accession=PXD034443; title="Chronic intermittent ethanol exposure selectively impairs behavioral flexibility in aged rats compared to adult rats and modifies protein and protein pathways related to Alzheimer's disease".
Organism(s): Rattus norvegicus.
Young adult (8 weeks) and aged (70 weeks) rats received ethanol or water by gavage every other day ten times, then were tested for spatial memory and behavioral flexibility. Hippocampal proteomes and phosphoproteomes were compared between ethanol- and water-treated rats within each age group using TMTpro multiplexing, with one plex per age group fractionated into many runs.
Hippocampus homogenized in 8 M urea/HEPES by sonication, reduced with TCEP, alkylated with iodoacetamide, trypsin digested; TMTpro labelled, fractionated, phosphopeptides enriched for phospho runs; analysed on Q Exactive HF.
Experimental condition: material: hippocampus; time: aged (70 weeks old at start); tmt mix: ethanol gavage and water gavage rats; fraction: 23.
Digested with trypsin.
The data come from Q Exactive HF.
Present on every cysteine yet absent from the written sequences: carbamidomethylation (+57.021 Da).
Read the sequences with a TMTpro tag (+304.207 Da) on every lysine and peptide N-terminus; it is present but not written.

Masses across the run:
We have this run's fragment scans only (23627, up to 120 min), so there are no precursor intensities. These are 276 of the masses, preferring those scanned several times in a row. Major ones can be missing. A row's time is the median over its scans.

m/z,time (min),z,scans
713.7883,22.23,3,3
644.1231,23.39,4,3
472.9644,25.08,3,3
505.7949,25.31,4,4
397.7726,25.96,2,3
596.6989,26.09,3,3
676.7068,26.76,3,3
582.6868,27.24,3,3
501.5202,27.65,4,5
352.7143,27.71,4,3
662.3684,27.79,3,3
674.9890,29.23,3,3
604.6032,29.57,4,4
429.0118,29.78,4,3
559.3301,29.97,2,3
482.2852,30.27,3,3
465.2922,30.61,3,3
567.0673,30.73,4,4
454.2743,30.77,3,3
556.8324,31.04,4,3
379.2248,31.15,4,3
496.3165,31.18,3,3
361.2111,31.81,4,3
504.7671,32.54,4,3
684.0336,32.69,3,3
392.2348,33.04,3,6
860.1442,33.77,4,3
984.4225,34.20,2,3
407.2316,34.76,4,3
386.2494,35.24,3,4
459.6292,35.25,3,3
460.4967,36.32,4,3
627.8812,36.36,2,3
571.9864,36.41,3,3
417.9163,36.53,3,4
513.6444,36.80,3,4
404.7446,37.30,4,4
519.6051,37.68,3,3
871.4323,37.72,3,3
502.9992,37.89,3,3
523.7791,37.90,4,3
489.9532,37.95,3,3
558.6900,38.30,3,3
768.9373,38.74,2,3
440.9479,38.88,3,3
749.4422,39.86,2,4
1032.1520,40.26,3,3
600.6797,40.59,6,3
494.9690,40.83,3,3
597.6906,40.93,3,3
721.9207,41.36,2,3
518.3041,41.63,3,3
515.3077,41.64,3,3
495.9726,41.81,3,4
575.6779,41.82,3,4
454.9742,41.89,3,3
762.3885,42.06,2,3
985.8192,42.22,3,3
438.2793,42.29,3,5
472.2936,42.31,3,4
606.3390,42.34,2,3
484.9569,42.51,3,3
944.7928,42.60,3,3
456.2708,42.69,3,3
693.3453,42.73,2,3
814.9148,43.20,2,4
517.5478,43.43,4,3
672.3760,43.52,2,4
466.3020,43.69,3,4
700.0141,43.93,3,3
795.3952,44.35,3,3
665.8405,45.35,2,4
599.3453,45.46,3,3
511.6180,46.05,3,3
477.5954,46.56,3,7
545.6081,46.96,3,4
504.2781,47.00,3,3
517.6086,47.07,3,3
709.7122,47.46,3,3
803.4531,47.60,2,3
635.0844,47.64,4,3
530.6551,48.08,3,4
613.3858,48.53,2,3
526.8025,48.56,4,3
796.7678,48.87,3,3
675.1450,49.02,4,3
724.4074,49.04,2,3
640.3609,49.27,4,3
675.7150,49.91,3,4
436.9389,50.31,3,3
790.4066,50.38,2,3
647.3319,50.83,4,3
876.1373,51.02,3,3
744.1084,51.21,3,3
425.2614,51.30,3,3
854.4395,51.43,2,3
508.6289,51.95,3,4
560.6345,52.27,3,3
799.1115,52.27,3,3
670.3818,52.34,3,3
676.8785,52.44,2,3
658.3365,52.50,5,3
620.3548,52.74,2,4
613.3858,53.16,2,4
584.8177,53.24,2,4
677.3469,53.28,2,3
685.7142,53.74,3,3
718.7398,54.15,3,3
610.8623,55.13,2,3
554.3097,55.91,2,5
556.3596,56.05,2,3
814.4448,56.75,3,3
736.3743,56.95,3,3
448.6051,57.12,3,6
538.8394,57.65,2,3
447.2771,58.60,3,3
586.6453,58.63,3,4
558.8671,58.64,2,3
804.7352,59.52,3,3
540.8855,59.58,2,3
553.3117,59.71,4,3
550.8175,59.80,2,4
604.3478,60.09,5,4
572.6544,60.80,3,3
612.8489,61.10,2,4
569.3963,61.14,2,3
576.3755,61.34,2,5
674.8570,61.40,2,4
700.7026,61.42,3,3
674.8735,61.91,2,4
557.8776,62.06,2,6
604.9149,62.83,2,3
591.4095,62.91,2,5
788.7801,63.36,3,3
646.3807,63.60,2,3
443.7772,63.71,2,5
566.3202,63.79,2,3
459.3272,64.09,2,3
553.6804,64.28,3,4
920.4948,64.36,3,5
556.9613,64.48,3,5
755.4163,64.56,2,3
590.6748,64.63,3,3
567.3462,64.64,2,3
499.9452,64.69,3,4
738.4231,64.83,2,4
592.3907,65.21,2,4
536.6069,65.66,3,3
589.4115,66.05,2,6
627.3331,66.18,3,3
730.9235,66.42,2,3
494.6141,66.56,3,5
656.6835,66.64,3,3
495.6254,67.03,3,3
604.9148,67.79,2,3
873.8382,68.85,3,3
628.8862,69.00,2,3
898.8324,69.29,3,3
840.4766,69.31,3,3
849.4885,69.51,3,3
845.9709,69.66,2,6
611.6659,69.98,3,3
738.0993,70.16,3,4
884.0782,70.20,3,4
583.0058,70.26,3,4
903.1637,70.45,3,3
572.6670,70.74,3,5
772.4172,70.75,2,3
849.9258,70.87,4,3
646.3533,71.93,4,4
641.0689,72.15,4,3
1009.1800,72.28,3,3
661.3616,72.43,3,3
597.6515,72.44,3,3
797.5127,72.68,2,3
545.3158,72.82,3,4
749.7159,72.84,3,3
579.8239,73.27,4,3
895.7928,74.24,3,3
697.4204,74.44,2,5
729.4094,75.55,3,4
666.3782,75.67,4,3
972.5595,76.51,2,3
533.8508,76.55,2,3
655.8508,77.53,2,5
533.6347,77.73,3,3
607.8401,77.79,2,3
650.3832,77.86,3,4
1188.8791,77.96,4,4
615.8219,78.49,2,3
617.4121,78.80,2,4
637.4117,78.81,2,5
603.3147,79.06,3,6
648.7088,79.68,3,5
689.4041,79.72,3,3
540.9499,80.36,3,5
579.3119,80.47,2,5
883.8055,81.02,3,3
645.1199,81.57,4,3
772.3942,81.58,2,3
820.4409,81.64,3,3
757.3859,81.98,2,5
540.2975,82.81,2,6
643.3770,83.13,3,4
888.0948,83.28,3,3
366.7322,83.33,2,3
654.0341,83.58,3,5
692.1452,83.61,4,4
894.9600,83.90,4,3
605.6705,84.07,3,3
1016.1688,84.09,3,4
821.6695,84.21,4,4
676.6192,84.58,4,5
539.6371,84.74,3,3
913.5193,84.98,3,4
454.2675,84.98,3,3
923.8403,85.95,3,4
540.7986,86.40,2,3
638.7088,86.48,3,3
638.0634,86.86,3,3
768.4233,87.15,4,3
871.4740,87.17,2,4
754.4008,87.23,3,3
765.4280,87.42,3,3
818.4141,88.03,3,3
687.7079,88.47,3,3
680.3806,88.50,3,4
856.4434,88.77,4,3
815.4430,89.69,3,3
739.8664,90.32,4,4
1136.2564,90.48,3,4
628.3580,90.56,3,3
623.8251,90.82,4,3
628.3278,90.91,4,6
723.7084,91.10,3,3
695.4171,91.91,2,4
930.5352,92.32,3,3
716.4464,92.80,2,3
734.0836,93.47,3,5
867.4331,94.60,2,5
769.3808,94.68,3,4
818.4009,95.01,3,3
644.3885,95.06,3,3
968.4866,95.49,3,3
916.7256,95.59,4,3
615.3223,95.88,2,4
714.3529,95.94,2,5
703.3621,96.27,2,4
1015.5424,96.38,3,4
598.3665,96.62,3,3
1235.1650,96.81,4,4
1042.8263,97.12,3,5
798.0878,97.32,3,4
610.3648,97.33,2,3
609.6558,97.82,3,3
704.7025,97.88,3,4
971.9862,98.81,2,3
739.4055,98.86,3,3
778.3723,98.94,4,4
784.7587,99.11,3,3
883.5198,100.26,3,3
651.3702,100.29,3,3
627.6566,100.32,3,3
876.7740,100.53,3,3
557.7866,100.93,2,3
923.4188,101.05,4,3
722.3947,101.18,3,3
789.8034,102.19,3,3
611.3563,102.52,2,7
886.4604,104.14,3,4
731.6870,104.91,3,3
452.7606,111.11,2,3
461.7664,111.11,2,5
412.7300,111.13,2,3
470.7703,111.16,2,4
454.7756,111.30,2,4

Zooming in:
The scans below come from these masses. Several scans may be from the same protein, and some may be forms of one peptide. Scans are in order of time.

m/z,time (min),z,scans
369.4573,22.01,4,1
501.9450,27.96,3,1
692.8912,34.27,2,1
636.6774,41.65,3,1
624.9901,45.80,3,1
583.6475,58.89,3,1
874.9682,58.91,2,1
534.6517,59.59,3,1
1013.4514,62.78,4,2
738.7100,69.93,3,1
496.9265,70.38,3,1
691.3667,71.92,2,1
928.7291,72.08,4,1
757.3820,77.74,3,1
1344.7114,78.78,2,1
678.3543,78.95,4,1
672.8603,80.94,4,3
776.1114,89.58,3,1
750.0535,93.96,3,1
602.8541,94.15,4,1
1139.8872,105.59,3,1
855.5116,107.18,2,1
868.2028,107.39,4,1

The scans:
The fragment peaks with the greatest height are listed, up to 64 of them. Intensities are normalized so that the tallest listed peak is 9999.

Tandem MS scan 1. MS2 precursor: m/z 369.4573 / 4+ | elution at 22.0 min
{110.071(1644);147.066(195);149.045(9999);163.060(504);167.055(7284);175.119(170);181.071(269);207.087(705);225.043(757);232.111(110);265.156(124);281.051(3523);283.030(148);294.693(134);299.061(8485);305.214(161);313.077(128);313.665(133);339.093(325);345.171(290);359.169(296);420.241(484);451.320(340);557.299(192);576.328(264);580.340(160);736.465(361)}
Interpretation: DHCVAHK - good
Protein: Cytochrome b-c1 complex subunit 6, mitochondrial (Uqcrh, Q5M9I5)
Fragment assignments: [(110.071, "imm H"), (294.693, "y2^2+"), (305.214, "tag ion"), (359.169, "b3^2+"), (420.241, "b1"), (451.320, "y1"), (557.299, "b2")]

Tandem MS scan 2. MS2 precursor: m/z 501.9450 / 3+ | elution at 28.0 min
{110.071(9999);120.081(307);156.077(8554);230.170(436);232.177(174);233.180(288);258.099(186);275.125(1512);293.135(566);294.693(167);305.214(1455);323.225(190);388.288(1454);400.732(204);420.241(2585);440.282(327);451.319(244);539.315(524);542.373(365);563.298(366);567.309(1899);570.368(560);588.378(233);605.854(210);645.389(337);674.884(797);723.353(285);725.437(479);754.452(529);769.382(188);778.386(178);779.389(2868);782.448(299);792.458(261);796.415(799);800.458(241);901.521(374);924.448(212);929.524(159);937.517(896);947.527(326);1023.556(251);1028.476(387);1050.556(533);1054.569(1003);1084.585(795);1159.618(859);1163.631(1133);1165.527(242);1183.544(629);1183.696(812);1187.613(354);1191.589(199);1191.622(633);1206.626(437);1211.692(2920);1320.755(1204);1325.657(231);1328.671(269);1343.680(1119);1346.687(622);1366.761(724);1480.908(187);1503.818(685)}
Interpretation: DFPDKHH - firm
Protein: NADH dehydrogenase [ubiquinone] 1 beta subcomplex subunit 6 (Ndufb6, A6IIR1)
Fragment assignments: [(110.071, "imm H"), (120.081, "imm F"), (156.077, "y1"), (275.125, "y2-18"), (293.135, "y2"), (305.214, "tag ion"), (420.241, "b1"), (539.315, "a2"), (542.373, "KH-28 internal"), (567.309, "b2"), (570.368, "KH internal"), (645.389, "PDK internal"), (674.884, "b6^2+"), (725.437, "y3"), (779.389, "b4"), (782.448, "PDKH internal"), (792.458, "FPDK internal"), (937.517, "y5"), (1084.585, "y6"), (1183.696, "a5"), (1211.692, "b5"), (1503.818, "prec")]

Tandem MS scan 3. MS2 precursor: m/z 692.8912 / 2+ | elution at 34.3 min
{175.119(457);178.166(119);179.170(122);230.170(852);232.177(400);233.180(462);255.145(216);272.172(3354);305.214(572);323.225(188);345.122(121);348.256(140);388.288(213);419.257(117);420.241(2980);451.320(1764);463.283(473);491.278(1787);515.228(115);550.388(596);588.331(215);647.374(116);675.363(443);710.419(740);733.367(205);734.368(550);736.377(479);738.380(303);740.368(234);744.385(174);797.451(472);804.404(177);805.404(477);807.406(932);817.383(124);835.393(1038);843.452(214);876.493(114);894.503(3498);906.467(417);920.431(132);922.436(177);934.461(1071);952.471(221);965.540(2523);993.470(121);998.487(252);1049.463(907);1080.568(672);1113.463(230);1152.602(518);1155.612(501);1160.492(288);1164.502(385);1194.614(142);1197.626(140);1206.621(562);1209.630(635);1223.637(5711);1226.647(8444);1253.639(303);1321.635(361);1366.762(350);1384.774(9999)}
Interpretation: DAPSCVK - firm
Protein: Synaptophysin (Syp, P07825)
Fragment assignments: [(305.214, "tag ion"), (345.122, "PSC internal"), (420.241, "b1"), (451.320, "y1"), (463.283, "a2"), (491.278, "b2"), (550.388, "y2"), (588.331, "b3"), (675.363, "b4"), (710.419, "y3"), (797.451, "y4"), (817.383, "b5-18"), (835.393, "b5"), (876.493, "y5-18"), (894.503, "y5"), (906.467, "a6"), (934.461, "b6"), (965.540, "y6"), (1384.774, "prec")]

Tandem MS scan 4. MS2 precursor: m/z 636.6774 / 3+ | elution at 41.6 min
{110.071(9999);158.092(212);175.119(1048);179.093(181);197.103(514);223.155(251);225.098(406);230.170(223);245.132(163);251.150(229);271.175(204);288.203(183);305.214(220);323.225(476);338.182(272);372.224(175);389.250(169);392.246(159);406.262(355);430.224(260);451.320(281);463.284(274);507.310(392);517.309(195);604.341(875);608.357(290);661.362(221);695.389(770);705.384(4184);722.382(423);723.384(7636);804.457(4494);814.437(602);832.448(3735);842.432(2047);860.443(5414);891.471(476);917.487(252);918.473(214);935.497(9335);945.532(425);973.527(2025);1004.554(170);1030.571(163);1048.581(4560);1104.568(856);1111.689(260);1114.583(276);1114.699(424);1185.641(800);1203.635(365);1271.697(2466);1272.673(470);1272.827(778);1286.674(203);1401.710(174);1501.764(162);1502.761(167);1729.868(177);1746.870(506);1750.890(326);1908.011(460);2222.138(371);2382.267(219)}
Interpretation: TTESHLMVTSQTLR - firm
Protein: DCC-interacting protein 13-beta (Appl2, B4F779)
Fragment assignments: [(110.071, "imm H"), (158.092, "y1-17"), (175.119, "y1"), (197.103, "SH-28 internal"), (223.155, "HL-28 internal"), (225.098, "SH internal"), (245.132, "LM internal"), (251.150, "HL internal"), (271.175, "y2-17"), (288.203, "y2"), (305.214, "tag ion"), (338.182, "SHL internal"), (372.224, "y3-17"), (389.250, "y3"), (406.262, "b1"), (507.310, "b2"), (517.309, "y4"), (604.341, "y5"), (608.357, "a3"), (695.389, "a4"), (705.384, "y6"), (723.384, "b4"), (804.457, "y7"), (832.448, "a5"), (842.432, "b5-18"), (860.443, "b5"), (917.487, "y8-18"), (918.473, "y8-17"), (935.497, "y8"), (945.532, "a6"), (973.527, "b6"), (1030.571, "y9-18"), (1048.581, "y9"), (1104.568, "b7"), (1185.641, "y10"), (1203.635, "b8"), (1272.673, "y11"), (1286.674, "b9-18"), (1401.710, "y12"), (1501.764, "b11-18"), (1502.761, "y13"), (1908.011, "prec")]

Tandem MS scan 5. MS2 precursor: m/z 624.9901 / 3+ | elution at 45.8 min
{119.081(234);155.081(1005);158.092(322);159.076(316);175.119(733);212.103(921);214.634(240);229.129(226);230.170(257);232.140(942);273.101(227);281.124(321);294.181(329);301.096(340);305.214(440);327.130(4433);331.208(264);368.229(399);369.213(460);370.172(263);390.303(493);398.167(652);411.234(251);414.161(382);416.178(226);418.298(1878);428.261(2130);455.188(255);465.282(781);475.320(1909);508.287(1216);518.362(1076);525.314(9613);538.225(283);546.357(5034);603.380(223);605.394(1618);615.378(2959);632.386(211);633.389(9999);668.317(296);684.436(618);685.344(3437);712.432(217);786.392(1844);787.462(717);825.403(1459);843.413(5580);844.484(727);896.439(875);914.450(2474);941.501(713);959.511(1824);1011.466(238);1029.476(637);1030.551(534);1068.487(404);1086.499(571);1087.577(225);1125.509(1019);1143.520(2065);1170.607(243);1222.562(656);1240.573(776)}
Interpretation: LGASPGGDAGTCPPVGR - firm
Protein: Cortactin-binding protein 2 (Cttnbp2, Q2IBD4)
Fragment assignments: [(155.081, "PG internal"), (158.092, "y1-17"), (159.076, "AS internal"), (175.119, "y1"), (212.103, "PGG internal"), (214.634, "y4^2+"), (232.140, "y2"), (294.181, "PPV internal"), (305.214, "tag ion"), (327.130, "PGGD internal"), (331.208, "y3"), (390.303, "a1"), (398.167, "PGGDA internal"), (411.234, "y4-17"), (418.298, "b1"), (428.261, "y4"), (455.188, "PGGDAG internal"), (475.320, "b2"), (508.287, "y5-17"), (518.362, "a3"), (525.314, "y5"), (546.357, "b3"), (605.394, "a4"), (615.378, "b4-18"), (633.389, "b4"), (668.317, "y6-17"), (685.344, "y6"), (712.432, "b5-18"), (786.392, "y7"), (787.462, "b6"), (825.403, "y8-18"), (843.413, "y8"), (844.484, "b7"), (896.439, "y9-18"), (914.450, "y9"), (941.501, "b8-18"), (959.511, "b8"), (1011.466, "y10-18"), (1029.476, "y10"), (1030.551, "b9"), (1068.487, "y11-18"), (1086.499, "y11"), (1087.577, "b10"), (1125.509, "y12-18"), (1143.520, "y12"), (1170.607, "b11-18"), (1222.562, "y13-18"), (1240.573, "y13")]

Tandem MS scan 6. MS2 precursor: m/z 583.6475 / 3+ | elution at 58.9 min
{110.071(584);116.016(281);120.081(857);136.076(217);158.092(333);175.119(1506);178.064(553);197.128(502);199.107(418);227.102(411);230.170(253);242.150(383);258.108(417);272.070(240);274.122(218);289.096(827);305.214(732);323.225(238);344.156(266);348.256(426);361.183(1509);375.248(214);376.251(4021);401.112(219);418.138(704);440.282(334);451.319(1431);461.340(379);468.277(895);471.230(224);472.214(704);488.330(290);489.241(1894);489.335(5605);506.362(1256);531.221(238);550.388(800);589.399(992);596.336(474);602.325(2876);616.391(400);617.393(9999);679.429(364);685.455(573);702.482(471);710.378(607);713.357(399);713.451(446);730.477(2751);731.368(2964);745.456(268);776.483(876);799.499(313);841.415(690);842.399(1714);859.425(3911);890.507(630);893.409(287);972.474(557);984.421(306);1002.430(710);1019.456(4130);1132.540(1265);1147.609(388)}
Interpretation: ALQICQEIQGER - firm
Protein: Tetratricopeptide repeat protein 19, mitochondrial (Ttc19, D4A6D7)
Fragment assignments: [(158.092, "y1-17"), (175.119, "y1"), (242.150, "LQ internal"), (258.108, "QE internal"), (274.122, "IC internal"), (289.096, "CQ internal"), (305.214, "tag ion"), (344.156, "y3-17"), (348.256, "a1"), (361.183, "y3"), (376.251, "b1"), (418.138, "CQE internal"), (461.340, "a2"), (471.230, "y4-18"), (472.214, "y4-17"), (489.241, "y4"), (489.335, "b2"), (531.221, "ICQE internal"), (589.399, "a3"), (602.325, "y5"), (617.393, "b3"), (702.482, "a4"), (713.357, "y6-18"), (713.451, "b4-17"), (730.477, "b4"), (731.368, "y6"), (841.415, "y7-18"), (842.399, "y7-17"), (859.425, "y7"), (890.507, "b5"), (1002.430, "y8-17"), (1019.456, "y8"), (1132.540, "y9"), (1147.609, "b7")]

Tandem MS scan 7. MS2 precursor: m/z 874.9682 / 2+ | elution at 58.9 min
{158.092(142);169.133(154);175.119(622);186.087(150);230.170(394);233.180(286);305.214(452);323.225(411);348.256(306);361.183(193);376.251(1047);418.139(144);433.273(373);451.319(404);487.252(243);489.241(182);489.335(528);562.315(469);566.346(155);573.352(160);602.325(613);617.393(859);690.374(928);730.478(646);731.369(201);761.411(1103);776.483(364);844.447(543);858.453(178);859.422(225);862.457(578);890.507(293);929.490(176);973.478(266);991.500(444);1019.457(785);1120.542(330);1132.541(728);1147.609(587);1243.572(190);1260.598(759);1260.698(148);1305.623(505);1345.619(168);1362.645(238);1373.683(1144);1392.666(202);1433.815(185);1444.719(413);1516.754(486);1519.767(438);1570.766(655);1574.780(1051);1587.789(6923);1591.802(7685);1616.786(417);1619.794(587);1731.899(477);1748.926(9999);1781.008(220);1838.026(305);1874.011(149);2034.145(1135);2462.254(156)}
Same neutral mass as scan 6, at another charge and at about the same time. Shared peaks include scan 6's y1, y3, y4, y5, y6, y7, y8 and y9.
Interpretation: ALQICQEIQGER - firm
Protein: Tetratricopeptide repeat protein 19, mitochondrial (Ttc19, D4A6D7)
Fragment assignments: [(158.092, "y1-17"), (175.119, "y1"), (305.214, "tag ion"), (348.256, "a1"), (361.183, "y3"), (376.251, "b1"), (489.241, "y4"), (489.335, "b2"), (602.325, "y5"), (617.393, "b3"), (730.478, "b4"), (731.369, "y6"), (859.422, "y7"), (890.507, "b5"), (1019.457, "y8"), (1132.541, "y9"), (1147.609, "b7"), (1243.572, "y10-17"), (1260.598, "y10"), (1260.698, "b8"), (1373.683, "y11"), (1748.926, "prec")]

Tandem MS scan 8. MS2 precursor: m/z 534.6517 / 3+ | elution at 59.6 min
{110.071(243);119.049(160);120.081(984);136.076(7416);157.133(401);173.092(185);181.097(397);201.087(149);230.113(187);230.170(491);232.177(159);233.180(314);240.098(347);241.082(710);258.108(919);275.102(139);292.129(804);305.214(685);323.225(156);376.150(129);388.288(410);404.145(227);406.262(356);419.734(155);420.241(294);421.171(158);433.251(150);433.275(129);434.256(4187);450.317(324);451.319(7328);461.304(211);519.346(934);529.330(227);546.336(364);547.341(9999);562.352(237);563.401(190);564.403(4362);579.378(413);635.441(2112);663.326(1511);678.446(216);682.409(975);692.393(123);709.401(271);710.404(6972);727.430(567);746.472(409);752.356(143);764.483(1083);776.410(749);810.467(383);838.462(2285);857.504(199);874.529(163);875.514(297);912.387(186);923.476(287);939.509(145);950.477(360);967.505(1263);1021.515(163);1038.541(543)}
Interpretation: EIYQEALK - firm
Protein: Tetratricopeptide repeat protein 19, mitochondrial (Ttc19, D4A6D7)
Fragment assignments: [(136.076, "imm Y"), (173.092, "EA-28 internal"), (201.087, "EA internal"), (230.113, "QE-28 internal"), (240.098, "QE-18 internal"), (258.108, "QE internal"), (292.129, "YQ internal"), (305.214, "tag ion"), (406.262, "a1"), (421.171, "YQE internal"), (434.256, "b1"), (451.319, "y1"), (519.346, "a2"), (529.330, "b2-18"), (547.341, "b2"), (564.403, "y2"), (635.441, "y3"), (682.409, "a3"), (692.393, "b3-18"), (710.404, "b3"), (746.472, "y4-18"), (764.483, "y4"), (810.467, "a4"), (838.462, "b4"), (874.529, "y5-18"), (875.514, "y5-17"), (939.509, "a5"), (950.477, "b5-17"), (967.505, "b5"), (1021.515, "b6-17"), (1038.541, "b6")]
Apparently also in the isolation window: DQDIFVQK, charge 3, m/z 534.31; its peaks: y2 579.378, b3 663.326, y3 678.446, b4 776.410, b5 923.476

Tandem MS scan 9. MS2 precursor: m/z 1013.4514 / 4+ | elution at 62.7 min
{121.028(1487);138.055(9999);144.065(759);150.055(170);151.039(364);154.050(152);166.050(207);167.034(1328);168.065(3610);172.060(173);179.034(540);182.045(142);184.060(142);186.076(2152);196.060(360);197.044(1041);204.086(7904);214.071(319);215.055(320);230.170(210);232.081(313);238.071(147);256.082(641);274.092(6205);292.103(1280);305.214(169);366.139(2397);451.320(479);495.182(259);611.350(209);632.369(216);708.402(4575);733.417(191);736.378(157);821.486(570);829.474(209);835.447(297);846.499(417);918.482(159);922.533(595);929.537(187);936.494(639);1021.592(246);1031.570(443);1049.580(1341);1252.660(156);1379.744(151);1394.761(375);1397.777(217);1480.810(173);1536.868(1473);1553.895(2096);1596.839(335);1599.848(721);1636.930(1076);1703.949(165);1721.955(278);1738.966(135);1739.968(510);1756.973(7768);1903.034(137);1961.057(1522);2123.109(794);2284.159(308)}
Interpretation: GGNVTLPCK plus an N-glycan near 2497 Da; its composition is open - good
Protein: Hyaluronan and proteoglycan link protein 1 (Hapln1, P03994)
Fragment assignments: [(138.055, "HexNAc fragment"), (144.065, "HexNAc fragment"), (168.065, "HexNAc-2H2O"), (186.076, "HexNAc-H2O"), (204.086, "HexNAc"), (305.214, "tag ion"), (366.139, "HexHexNAc"), (451.320, "y1"), (611.350, "y2"), (632.369, "b4"), (708.402, "y3"), (733.417, "b5"), (821.486, "y4"), (829.474, "b6-17"), (846.499, "b6"), (922.533, "y5"), (1553.895, "Y0"), (1756.973, "Y1"), (1903.034, "Y1+Fuc"), (2284.159, "Y4")]

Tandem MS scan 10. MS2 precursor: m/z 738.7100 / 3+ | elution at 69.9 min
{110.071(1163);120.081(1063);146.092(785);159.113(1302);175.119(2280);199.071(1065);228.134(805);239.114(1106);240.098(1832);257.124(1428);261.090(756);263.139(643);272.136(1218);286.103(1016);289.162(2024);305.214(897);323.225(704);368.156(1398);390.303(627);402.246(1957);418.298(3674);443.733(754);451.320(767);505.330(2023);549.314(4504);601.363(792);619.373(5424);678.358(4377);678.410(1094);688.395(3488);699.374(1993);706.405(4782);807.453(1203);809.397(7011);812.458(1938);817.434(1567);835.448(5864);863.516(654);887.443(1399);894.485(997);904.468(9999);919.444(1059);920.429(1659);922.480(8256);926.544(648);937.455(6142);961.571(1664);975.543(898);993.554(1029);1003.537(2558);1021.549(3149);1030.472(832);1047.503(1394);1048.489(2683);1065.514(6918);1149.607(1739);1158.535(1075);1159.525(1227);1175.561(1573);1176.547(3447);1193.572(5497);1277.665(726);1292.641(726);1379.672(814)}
Interpretation: LSNSESVQQQMEFLNR - firm
Protein: Hamartin (Tsc1, Q9Z136)
Fragment assignments: [(120.081, "imm F"), (175.119, "y1"), (228.134, "VQ internal"), (257.124, "QQ internal"), (261.090, "ME internal"), (272.136, "y2-17"), (289.162, "y2"), (305.214, "tag ion"), (390.303, "a1"), (402.246, "y3"), (418.298, "b1"), (505.330, "b2"), (549.314, "y4"), (601.363, "b3-18"), (619.373, "b3"), (678.358, "y5"), (678.410, "a4"), (688.395, "b4-18"), (706.405, "b4"), (807.453, "a5"), (809.397, "y6"), (817.434, "b5-18"), (835.448, "b5"), (894.485, "a6"), (904.468, "b6-18"), (919.444, "y7-18"), (920.429, "y7-17"), (922.480, "b6"), (937.455, "y7"), (993.554, "a7"), (1003.537, "b7-18"), (1021.549, "b7"), (1047.503, "y8-18"), (1048.489, "y8-17"), (1065.514, "y8"), (1149.607, "b8"), (1175.561, "y9-18"), (1176.547, "y9-17"), (1193.572, "y9"), (1277.665, "b9"), (1292.641, "y10"), (1379.672, "y11")]

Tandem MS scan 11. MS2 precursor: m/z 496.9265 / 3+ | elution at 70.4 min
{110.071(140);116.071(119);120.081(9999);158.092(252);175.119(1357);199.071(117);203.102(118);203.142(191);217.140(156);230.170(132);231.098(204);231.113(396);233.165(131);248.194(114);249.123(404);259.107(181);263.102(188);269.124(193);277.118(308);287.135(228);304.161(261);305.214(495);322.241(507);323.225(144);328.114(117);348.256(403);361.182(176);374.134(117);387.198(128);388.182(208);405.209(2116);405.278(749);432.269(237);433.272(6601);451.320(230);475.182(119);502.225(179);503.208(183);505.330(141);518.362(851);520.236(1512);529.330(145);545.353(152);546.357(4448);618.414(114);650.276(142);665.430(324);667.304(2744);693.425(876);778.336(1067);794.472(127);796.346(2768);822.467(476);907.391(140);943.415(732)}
Interpretation: QLFEFDTER - firm
Protein: Cortactin-binding protein 2 (Cttnbp2, Q2IBD4)
Fragment assignments: [(120.081, "imm F"), (158.092, "y1-17"), (175.119, "y1"), (203.102, "TE-28 internal"), (231.098, "TE internal"), (249.123, "FE-28 internal"), (259.107, "FE-18 internal"), (263.102, "FD internal"), (277.118, "FE internal"), (287.135, "y2-17"), (304.161, "y2"), (305.214, "tag ion"), (387.198, "y3-18"), (388.182, "y3-17"), (405.209, "y3"), (405.278, "a1"), (433.272, "b1"), (502.225, "y4-18"), (503.208, "y4-17"), (518.362, "a2"), (520.236, "y4"), (529.330, "b2-17"), (546.357, "b2"), (650.276, "y5-17"), (665.430, "a3"), (667.304, "y5"), (693.425, "b3"), (778.336, "y6-18"), (794.472, "a4"), (796.346, "y6"), (822.467, "b4"), (943.415, "y7")]

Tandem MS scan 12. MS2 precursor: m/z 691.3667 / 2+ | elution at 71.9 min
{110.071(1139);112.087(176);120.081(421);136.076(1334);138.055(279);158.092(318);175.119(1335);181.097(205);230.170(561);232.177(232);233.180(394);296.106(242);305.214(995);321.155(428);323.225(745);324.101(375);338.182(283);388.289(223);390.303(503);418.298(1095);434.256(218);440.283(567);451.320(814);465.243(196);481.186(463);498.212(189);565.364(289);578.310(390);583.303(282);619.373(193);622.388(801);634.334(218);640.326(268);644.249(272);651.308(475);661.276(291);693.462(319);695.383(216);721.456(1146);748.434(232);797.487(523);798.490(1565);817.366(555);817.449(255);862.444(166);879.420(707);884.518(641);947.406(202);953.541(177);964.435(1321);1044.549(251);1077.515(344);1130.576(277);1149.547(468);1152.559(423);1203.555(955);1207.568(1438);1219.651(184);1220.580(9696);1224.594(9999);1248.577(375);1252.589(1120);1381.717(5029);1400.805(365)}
Interpretation: LFGVYCYR - firm
Protein: a variant or close relative of Hyaluronan and proteoglycan link protein 1 (Hapln1, P03994)
Fragment assignments: [(112.087, "imm R-17"), (120.081, "imm F"), (136.076, "imm Y"), (158.092, "y1-17"), (175.119, "y1"), (305.214, "tag ion"), (321.155, "y2-17"), (338.182, "y2"), (390.303, "a1"), (418.298, "b1"), (481.186, "y3-17"), (498.212, "y3"), (565.364, "b2"), (622.388, "b3"), (644.249, "y4-17"), (661.276, "y4"), (693.462, "a4"), (721.456, "b4"), (817.366, "y6"), (884.518, "b5"), (947.406, "y7-17"), (964.435, "y7"), (1044.549, "b6"), (1381.717, "prec")]

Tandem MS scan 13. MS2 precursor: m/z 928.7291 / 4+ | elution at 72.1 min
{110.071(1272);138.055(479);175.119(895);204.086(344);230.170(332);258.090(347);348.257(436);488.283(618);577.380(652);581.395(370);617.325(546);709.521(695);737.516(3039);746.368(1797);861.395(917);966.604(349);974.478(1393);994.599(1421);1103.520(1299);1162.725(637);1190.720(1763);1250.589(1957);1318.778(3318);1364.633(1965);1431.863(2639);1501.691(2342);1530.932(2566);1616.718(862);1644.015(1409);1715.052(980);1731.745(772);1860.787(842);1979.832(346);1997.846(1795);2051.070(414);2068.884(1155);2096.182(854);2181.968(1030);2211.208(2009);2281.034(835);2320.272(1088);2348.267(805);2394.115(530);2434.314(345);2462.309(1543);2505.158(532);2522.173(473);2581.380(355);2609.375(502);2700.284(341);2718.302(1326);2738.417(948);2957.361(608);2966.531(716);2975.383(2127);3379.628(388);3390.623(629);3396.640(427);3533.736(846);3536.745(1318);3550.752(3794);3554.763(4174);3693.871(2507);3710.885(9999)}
Interpretation: KPCPVQIVLAHEDDHNFELDEEALER - firm
Protein: Atlastin GTPase 2 (Atl2, A0ABK0L7Q4)
Fragment assignments: [(110.071, "imm H"), (175.119, "y1"), (258.090, "PC internal"), (488.283, "y4"), (617.325, "y5"), (709.521, "a1"), (737.516, "b1"), (746.368, "y6"), (861.395, "y7"), (966.604, "a3"), (974.478, "y8"), (994.599, "b3"), (1103.520, "y9"), (1162.725, "a5"), (1190.720, "b5"), (1250.589, "y10"), (1318.778, "b6"), (1364.633, "y11"), (1431.863, "b7"), (1501.691, "y12"), (1530.932, "b8"), (1616.718, "y13"), (1644.015, "b9"), (1715.052, "b10"), (1731.745, "y14"), (1860.787, "y15"), (1979.832, "y16-18"), (1997.846, "y16"), (2068.884, "y17"), (2096.182, "b13"), (2181.968, "y18"), (2211.208, "b14"), (2281.034, "y19"), (2320.272, "a15"), (2348.267, "b15"), (2394.115, "y20"), (2434.314, "a16"), (2462.309, "b16"), (2505.158, "y21-17"), (2522.173, "y21"), (2581.380, "a17"), (2609.375, "b17"), (2700.284, "y23-18"), (2718.302, "y23"), (2738.417, "b18"), (2957.361, "y25-18"), (2966.531, "b20"), (2975.383, "y25")]

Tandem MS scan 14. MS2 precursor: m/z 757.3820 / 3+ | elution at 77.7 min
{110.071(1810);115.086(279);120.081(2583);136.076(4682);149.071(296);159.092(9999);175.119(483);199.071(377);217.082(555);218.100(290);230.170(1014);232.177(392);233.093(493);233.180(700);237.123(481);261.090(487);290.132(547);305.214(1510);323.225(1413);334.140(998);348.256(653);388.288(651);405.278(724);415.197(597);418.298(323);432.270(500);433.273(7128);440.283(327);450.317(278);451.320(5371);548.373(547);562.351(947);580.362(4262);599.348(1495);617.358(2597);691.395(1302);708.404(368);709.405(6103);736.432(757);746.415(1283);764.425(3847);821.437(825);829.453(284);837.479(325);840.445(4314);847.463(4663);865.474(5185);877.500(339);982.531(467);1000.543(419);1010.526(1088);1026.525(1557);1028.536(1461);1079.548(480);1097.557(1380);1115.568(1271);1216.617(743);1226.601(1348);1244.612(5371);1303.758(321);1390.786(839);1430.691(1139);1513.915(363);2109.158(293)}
Interpretation: QPSFTYSEWMEEK - firm
Protein: protein-tyrosine-phosphatase (Ptpn5, A0A0G2QC31)
Fragment assignments: [(120.081, "imm F"), (136.076, "imm Y"), (159.092, "imm W"), (199.071, "SE-18 internal"), (217.082, "SE internal"), (233.093, "ME-28 internal"), (261.090, "ME internal"), (305.214, "tag ion"), (405.278, "a1"), (433.273, "b1"), (451.320, "y1"), (562.351, "y2-18"), (580.362, "y2"), (599.348, "b3-18"), (617.358, "b3"), (691.395, "y3-18"), (709.405, "y3"), (736.432, "a4"), (746.415, "b4-18"), (764.425, "b4"), (837.479, "a5"), (840.445, "y4"), (847.463, "b5-18"), (865.474, "b5"), (1000.543, "a6"), (1010.526, "b6-18"), (1026.525, "y5"), (1028.536, "b6"), (1097.557, "b7-18"), (1115.568, "b7"), (1216.617, "a8"), (1226.601, "b8-18"), (1244.612, "b8"), (1430.691, "b9")]

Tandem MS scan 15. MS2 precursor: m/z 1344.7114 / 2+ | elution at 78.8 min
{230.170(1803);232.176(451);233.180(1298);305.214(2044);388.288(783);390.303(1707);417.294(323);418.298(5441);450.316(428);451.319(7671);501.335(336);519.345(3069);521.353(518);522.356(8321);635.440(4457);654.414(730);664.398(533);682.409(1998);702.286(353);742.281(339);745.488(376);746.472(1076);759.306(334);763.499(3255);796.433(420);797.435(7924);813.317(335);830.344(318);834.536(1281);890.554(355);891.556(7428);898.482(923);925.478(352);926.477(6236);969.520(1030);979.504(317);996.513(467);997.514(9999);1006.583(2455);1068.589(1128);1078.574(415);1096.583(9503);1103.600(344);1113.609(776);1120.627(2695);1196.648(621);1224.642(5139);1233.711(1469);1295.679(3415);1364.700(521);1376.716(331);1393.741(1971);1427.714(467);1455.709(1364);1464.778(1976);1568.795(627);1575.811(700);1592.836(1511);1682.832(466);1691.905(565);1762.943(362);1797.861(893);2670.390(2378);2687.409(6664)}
Interpretation: LTYDEAVQACLNDGAQIAK - firm
Protein: Hyaluronan and proteoglycan link protein 1 (Hapln1, P03994)
Fragment assignments: [(305.214, "tag ion"), (390.303, "a1"), (418.298, "b1"), (451.319, "y1"), (501.335, "b2-18"), (519.345, "b2"), (522.356, "y2"), (635.440, "y3"), (654.414, "a3"), (664.398, "b3-18"), (682.409, "b3"), (745.488, "y4-18"), (746.472, "y4-17"), (763.499, "y4"), (797.435, "b4"), (834.536, "y5"), (891.556, "y6"), (898.482, "a5"), (926.477, "b5"), (969.520, "a6"), (979.504, "b6-18"), (997.514, "b6"), (1006.583, "y7"), (1068.589, "a7"), (1078.574, "b7-18"), (1096.583, "b7"), (1103.600, "y8-17"), (1120.627, "y8"), (1196.648, "a8"), (1224.642, "b8"), (1233.711, "y9"), (1295.679, "b9"), (1376.716, "y10-17"), (1393.741, "y10"), (1427.714, "a10"), (1455.709, "b10"), (1464.778, "y11"), (1568.795, "b11"), (1575.811, "y12-17"), (1592.836, "y12"), (1682.832, "b12"), (1691.905, "y13"), (1762.943, "y14"), (1797.861, "b13")]

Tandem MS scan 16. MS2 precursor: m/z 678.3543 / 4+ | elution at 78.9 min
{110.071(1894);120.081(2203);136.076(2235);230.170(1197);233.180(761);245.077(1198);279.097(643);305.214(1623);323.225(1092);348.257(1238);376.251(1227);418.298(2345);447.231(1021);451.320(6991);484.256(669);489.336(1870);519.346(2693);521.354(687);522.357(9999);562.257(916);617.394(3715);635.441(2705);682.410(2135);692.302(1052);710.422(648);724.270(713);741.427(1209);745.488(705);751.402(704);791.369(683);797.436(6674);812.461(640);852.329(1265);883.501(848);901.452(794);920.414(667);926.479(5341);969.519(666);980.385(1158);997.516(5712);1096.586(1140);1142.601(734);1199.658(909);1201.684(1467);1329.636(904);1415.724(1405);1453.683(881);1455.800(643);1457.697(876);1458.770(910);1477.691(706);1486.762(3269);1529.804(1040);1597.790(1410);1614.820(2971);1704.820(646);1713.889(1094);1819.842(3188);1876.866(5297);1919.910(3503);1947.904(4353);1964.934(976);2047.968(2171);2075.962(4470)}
Relative to scan 15, this peptide measures about 21.98 Da heavier. The peaks in common include that scan's b3, b4, b5, b6, b7, y1, y2 and y3. Shifted by that mass: scan 15's b13 to 1819.842, y8 to 1142.601, y10 to 1415.724, y11 to 1486.762, y12 to 1614.820.
Interpretation: LTYDEAVQACLNDGAQIAK and a sodium ion in place of a proton (+21.982 Da), position not fixed by the fragments - good
Protein: Hyaluronan and proteoglycan link protein 1 (Hapln1, P03994)
Fragment assignments: [(136.076, "imm Y"), (245.077, "DE internal"), (279.097, "YD internal"), (305.214, "tag ion"), (418.298, "b1"), (451.320, "y1"), (519.346, "b2"), (522.357, "y2"), (635.441, "y3"), (682.410, "b3"), (745.488, "y4-18"), (797.436, "b4"), (926.479, "b5"), (969.519, "a6"), (997.516, "b6"), (1096.586, "b7"), (1142.601, "y8"), (1415.724, "y10"), (1486.762, "y11"), (1597.790, "y12-17"), (1614.820, "y12"), (1713.889, "y13"), (1819.842, "b13"), (1876.866, "b14"), (1919.910, "a15"), (1947.904, "b15"), (2047.968, "a16"), (2075.962, "b16")]

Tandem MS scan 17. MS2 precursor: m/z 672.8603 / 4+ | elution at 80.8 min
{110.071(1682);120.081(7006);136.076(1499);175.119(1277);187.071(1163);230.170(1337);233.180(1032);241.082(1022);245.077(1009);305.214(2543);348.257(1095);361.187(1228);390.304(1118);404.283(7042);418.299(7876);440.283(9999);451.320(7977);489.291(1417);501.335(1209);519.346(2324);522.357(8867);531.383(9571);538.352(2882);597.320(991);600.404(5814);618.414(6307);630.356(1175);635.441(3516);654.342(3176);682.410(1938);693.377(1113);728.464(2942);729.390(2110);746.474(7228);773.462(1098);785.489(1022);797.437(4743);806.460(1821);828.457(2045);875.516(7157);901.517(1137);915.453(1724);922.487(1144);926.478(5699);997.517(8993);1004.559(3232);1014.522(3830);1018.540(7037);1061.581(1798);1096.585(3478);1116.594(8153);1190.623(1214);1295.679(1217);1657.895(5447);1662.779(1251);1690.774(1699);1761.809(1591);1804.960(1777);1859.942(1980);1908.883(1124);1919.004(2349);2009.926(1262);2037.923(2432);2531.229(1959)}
Same neutral mass as scan 15, in a different charge state, but 2 min later. The peaks in common include scan 15's b4, b5, b6, b7, b9, y1, y2 and y3.
Interpretation: LTYDEAVQACLNDGAQIAK - firm
Protein: Hyaluronan and proteoglycan link protein 1 (Hapln1, P03994)
Fragment assignments: [(136.076, "imm Y"), (305.214, "tag ion"), (390.304, "a1"), (418.299, "b1"), (451.320, "y1"), (501.335, "b2-18"), (519.346, "b2"), (522.357, "y2"), (618.414, "y3-17"), (635.441, "y3"), (682.410, "b3"), (746.474, "y4-17"), (797.437, "b4"), (926.478, "b5"), (997.517, "b6"), (1096.585, "b7"), (1295.679, "b9"), (1908.883, "b15-17")]

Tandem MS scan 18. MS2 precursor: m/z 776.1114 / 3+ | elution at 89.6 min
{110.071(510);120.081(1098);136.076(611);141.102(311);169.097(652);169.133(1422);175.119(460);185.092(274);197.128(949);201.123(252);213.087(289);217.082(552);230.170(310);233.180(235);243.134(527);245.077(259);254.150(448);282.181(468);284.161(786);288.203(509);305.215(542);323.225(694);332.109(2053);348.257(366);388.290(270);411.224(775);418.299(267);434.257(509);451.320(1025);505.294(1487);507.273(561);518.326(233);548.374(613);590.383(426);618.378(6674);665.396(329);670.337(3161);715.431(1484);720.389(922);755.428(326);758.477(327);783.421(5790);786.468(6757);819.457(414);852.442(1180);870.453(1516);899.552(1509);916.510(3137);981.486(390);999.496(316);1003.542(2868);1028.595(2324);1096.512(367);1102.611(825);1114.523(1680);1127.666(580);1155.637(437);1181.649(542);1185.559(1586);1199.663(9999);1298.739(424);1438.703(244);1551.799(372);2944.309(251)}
Interpretation: EALPALEVPVSPVTTTEIR - firm
Protein: Twinkle mtDNA helicase (Twnk, A0ABK0LFN5)
Fragment assignments: [(141.102, "PA-28 internal"), (169.097, "PA internal"), (169.133, "VP-28 internal"), (175.119, "y1"), (185.092, "SP internal"), (197.128, "VP internal"), (201.123, "VT internal"), (243.134, "LE internal"), (282.181, "ALP internal"), (284.161, "PVS internal"), (288.203, "y2"), (305.215, "tag ion"), (411.224, "PALE internal"), (434.257, "b1"), (505.294, "b2"), (590.383, "a3"), (618.378, "b3"), (715.431, "b4"), (720.389, "y6"), (758.477, "a5"), (786.468, "b5"), (819.457, "y7"), (899.552, "b6"), (916.510, "y8"), (1003.542, "y9"), (1028.595, "b7"), (1102.611, "y10"), (1127.666, "b8"), (1181.649, "y11-18"), (1199.663, "y11"), (1298.739, "y12")]

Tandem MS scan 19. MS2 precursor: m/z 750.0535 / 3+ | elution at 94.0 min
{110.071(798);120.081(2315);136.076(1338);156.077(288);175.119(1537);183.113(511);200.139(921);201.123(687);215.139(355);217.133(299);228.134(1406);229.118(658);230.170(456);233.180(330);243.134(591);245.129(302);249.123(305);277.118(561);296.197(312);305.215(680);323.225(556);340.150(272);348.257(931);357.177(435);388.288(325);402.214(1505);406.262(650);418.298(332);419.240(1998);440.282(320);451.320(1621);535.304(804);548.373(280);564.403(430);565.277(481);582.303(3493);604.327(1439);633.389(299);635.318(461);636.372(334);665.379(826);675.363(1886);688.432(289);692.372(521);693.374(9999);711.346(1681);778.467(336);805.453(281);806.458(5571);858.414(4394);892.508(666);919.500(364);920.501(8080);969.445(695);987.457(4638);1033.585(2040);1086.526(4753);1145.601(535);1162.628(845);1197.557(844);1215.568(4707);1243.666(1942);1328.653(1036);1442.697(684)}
Interpretation: TESALNIEVEFEYPFR - firm
Protein: Synaptophysin (Syp, P07825)
Fragment assignments: [(120.081, "imm F"), (136.076, "imm Y"), (175.119, "y1"), (200.139, "LN-28 internal"), (201.123, "EV-28 internal"), (215.139, "IE-28 internal"), (217.133, "PF-28 internal"), (228.134, "LN internal"), (229.118, "EV internal"), (243.134, "IE internal"), (245.129, "PF internal"), (249.123, "EF-28 internal"), (277.118, "EF internal"), (305.215, "tag ion"), (357.177, "NIE internal"), (402.214, "y3-17"), (406.262, "b1"), (419.240, "y3"), (535.304, "b2"), (565.277, "y4-17"), (582.303, "y4"), (604.327, "b3-18"), (665.379, "a4"), (675.363, "b4-18"), (693.374, "b4"), (711.346, "y5"), (778.467, "a5"), (806.458, "b5"), (858.414, "y6"), (892.508, "a6"), (920.501, "b6"), (969.445, "y7-18"), (987.457, "y7"), (1033.585, "b7"), (1086.526, "y8"), (1145.601, "b8-17"), (1162.628, "b8"), (1197.557, "y9-18"), (1215.568, "y9"), (1328.653, "y10"), (1442.697, "y11")]

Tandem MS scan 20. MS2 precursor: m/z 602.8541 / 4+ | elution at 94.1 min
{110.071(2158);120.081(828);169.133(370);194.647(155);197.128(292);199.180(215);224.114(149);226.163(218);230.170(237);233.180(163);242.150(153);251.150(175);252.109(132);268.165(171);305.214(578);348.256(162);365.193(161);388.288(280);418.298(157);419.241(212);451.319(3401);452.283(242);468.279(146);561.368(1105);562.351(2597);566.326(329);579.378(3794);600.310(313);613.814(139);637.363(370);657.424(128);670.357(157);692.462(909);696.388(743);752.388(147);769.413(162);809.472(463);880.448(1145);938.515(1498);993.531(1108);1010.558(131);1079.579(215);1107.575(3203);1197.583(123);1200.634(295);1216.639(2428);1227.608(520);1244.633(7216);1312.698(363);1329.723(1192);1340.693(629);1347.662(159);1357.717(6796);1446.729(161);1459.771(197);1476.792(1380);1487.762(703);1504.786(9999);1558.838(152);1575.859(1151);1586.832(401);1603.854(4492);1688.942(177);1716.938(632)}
Interpretation: FNADQLNHLFVLIQK - firm
Protein: ubiquitinyl hydrolase 1 (Usp24, A0A8I6A2B7)
Fragment assignments: [(110.071, "imm H"), (120.081, "imm F"), (224.114, "NH-28 internal"), (226.163, "y1^2+"), (242.150, "QL internal"), (251.150, "HL internal"), (252.109, "NH internal"), (305.214, "tag ion"), (365.193, "LNH internal"), (451.319, "y1"), (452.283, "b1"), (561.368, "y2-18"), (562.351, "y2-17"), (566.326, "b2"), (579.378, "y2"), (613.814, "b8-18^2+"), (637.363, "b3"), (670.357, "b9-18^2+"), (692.462, "y3"), (752.388, "b4"), (880.448, "b5"), (993.531, "b6"), (1079.579, "a7"), (1107.575, "b7"), (1216.639, "a8"), (1227.608, "b8-17"), (1244.633, "b8"), (1329.723, "a9"), (1340.693, "b9-17"), (1357.717, "b9"), (1476.792, "a10"), (1487.762, "b10-17"), (1504.786, "b10"), (1575.859, "a11"), (1586.832, "b11-17"), (1603.854, "b11"), (1688.942, "a12"), (1716.938, "b12")]

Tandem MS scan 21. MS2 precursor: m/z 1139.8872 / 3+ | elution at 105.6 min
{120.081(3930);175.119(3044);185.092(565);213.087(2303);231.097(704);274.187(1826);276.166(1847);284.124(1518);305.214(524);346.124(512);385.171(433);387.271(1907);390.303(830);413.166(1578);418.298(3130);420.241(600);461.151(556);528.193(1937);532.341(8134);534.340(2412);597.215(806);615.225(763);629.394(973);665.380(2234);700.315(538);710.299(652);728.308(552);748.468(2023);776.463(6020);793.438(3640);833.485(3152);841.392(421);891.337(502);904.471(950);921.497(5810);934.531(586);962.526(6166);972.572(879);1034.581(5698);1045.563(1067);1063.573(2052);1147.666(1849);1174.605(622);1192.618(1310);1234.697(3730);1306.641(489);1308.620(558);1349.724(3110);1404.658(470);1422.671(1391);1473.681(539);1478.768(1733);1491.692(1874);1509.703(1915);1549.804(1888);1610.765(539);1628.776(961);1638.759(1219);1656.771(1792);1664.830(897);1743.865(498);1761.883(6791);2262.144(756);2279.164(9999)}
Interpretation: INPFGETEDDSFPDAEDSLLQQMFIVR - firm
Protein: DCC-interacting protein 13-beta (Appl2, B4F779)
Fragment assignments: [(120.081, "imm F"), (175.119, "y1"), (185.092, "PD-28 internal"), (213.087, "PD internal"), (231.097, "ET internal"), (274.187, "y2"), (284.124, "PDA internal"), (305.214, "tag ion"), (346.124, "TED internal"), (387.271, "y3"), (390.303, "a1"), (413.166, "PDAE internal"), (418.298, "b1"), (461.151, "TEDD internal"), (528.193, "PDAED internal"), (532.341, "b2"), (534.340, "y4"), (615.225, "PDAEDS internal"), (629.394, "b3"), (665.380, "y5"), (748.468, "a4"), (776.463, "b4"), (793.438, "y6"), (833.485, "b5"), (904.471, "y7-17"), (921.497, "y7"), (934.531, "a6"), (962.526, "b6"), (1034.581, "y8"), (1045.563, "b7-18"), (1063.573, "b7"), (1147.666, "y9"), (1174.605, "b8-18"), (1192.618, "b8"), (1234.697, "y10"), (1349.724, "y11"), (1404.658, "b10-18"), (1422.671, "b10"), (1478.768, "y12"), (1491.692, "b11-18"), (1509.703, "b11"), (1549.804, "y13"), (1628.776, "a12"), (1638.759, "b12-18"), (1656.771, "b12"), (1664.830, "y14"), (1743.865, "y15-18"), (1761.883, "y15")]

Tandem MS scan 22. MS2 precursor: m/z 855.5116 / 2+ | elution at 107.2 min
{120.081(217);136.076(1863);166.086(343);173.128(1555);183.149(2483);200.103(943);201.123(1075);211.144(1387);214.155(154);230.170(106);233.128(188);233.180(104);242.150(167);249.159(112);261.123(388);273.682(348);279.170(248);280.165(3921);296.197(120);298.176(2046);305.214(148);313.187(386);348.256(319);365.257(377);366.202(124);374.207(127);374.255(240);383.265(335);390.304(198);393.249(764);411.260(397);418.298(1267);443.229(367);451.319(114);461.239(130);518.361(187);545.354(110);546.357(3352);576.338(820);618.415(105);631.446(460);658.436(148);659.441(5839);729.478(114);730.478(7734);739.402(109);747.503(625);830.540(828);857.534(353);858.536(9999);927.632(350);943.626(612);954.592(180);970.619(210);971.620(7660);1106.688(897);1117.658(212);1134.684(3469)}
Interpretation: LQIAQLYPISIF - firm
Protein: Disks large homolog 1 (Dlg1, Q62696)
Fragment assignments: [(120.081, "imm F"), (136.076, "imm Y"), (166.086, "y1"), (173.128, "IS-28 internal"), (183.149, "PI-28 internal"), (200.103, "AQ internal"), (201.123, "IS internal"), (211.144, "PI internal"), (214.155, "QI-28 internal"), (233.128, "YP-28 internal"), (242.150, "QI internal"), (261.123, "YP internal"), (279.170, "y2"), (280.165, "PIS-18 internal"), (298.176, "PIS internal"), (305.214, "tag ion"), (313.187, "QIA internal"), (366.202, "y3"), (374.207, "LYP internal"), (390.304, "a1"), (411.260, "PISI internal"), (418.298, "b1"), (461.239, "YPIS internal"), (518.361, "a2"), (546.357, "b2"), (576.338, "y5"), (631.446, "a3"), (659.441, "b3"), (730.478, "b4"), (739.402, "y6"), (830.540, "a5"), (858.536, "b5"), (943.626, "a6"), (954.592, "b6-17"), (971.620, "b6"), (1106.688, "a7"), (1117.658, "b7-17"), (1134.684, "b7")]

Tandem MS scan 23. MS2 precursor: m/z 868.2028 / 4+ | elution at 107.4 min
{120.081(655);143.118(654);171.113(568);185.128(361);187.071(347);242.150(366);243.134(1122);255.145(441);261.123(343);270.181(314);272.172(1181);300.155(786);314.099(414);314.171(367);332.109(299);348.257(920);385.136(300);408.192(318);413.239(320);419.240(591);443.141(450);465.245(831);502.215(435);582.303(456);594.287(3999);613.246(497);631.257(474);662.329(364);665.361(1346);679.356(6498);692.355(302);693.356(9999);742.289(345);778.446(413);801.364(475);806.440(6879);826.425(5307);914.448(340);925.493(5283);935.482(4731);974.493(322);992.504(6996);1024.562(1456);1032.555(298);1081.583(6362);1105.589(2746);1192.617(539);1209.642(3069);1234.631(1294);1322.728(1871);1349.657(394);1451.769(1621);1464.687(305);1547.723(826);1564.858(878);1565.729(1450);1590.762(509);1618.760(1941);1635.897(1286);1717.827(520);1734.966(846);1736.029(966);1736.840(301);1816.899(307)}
Interpretation: CEVIEGLEDDTAVVALELQGVVFPYFPR - firm
Protein: Hyaluronan and proteoglycan link protein 1 (Hapln1, P03994)
Fragment assignments: [(120.081, "imm F"), (143.118, "GL-28 internal"), (171.113, "GL internal"), (185.128, "AL internal"), (187.071, "EG internal"), (242.150, "LQ internal"), (243.134, "IE internal"), (255.145, "y2-17"), (261.123, "PY internal"), (270.181, "AVV internal"), (272.172, "y2"), (300.155, "IEG internal"), (314.099, "DDT-18 internal"), (314.171, "ALE internal"), (332.109, "DDT internal"), (408.192, "FPY internal"), (413.239, "IEGL internal"), (419.240, "y3"), (465.245, "b1"), (582.303, "y4"), (594.287, "b2"), (662.329, "y5-17"), (665.361, "a3"), (679.356, "y5"), (693.356, "b3"), (778.446, "a4"), (806.440, "b4"), (826.425, "y6"), (925.493, "y7"), (935.482, "b5"), (974.493, "b6-18"), (992.504, "b6"), (1024.562, "y8"), (1081.583, "y9"), (1105.589, "b7"), (1192.617, "y10-17"), (1209.642, "y10"), (1234.631, "b8"), (1322.728, "y11"), (1349.657, "b9"), (1451.769, "y12"), (1464.687, "b10"), (1547.723, "b11-18"), (1564.858, "y13"), (1565.729, "b11"), (1618.760, "b12-18"), (1635.897, "y14"), (1717.827, "b13-18"), (1734.966, "y15"), (1816.899, "b14-18")]

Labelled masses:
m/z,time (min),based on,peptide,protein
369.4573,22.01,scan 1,DHCVAHK,Uqcrh
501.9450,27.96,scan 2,DFPDKHH,Ndufb6
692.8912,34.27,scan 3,DAPSCVK,Syp
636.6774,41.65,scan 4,TTESHLMVTSQTLR,Appl2
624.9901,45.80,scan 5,LGASPGGDAGTCPPVGR,Cttnbp2
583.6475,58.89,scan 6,ALQICQEIQGER,Ttc19
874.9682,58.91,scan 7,ALQICQEIQGER,Ttc19
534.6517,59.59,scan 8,EIYQEALK,Ttc19
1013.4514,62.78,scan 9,"GGNVTLPCK, glycosylated (about 2497 Da of glycan, composition uncertain)",Hapln1
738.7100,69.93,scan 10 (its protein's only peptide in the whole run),LSNSESVQQQMEFLNR,Tsc1 (rests on one peptide)
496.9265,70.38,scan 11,QLFEFDTER,Cttnbp2
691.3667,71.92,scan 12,LFGVYCYR,a variant or close relative of Hapln1
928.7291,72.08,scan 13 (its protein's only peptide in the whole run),KPCPVQIVLAHEDDHNFELDEEALER,Atl2 (rests on one peptide)
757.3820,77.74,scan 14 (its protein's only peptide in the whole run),QPSFTYSEWMEEK,Ptpn5 (rests on one peptide)
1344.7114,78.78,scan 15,LTYDEAVQACLNDGAQIAK,Hapln1
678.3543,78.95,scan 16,LTYDEAVQACLNDGAQIAK with a sodium ion in place of a proton (+21.982 Da) (unlocalised),Hapln1
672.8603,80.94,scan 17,LTYDEAVQACLNDGAQIAK,Hapln1
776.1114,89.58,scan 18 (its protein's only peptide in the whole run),EALPALEVPVSPVTTTEIR,Twnk (rests on one peptide)
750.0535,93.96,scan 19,TESALNIEVEFEYPFR,Syp
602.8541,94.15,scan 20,FNADQLNHLFVLIQK,Usp24
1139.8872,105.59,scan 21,INPFGETEDDSFPDAEDSLLQQMFIVR,Appl2
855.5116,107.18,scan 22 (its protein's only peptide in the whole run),LQIAQLYPISIF,Dlg1 (rests on one peptide)
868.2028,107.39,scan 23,CEVIEGLEDDTAVVALELQGVVFPYFPR,Hapln1

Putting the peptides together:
- Scans 3 and 19: 2 peptides of Synaptophysin (Syp, P07825). These scans cover residues 55-70 and 77-83 of its 307 residues.
- Scans 4 and 21: 2 peptides of DCC-interacting protein 13-beta (Appl2, B4F779). These scans cover residues 469-495 and 530-543 of its 662 residues.
- Scans 5 and 11: 2 peptides of Cortactin-binding protein 2 (Cttnbp2, Q2IBD4). These scans cover residues 229-237 and 507-523 of its 1649 residues.
- Scans 6, 7 and 8: 2 peptides of Tetratricopeptide repeat protein 19, mitochondrial (Ttc19, D4A6D7). These scans cover residues 253-264 and 329-336 of its 365 residues.
- Scans 9, 12, 15, 16, 17 and 23: 4 peptides of Hyaluronan and proteoglycan link protein 1 (Hapln1, P03994) or of its close relatives.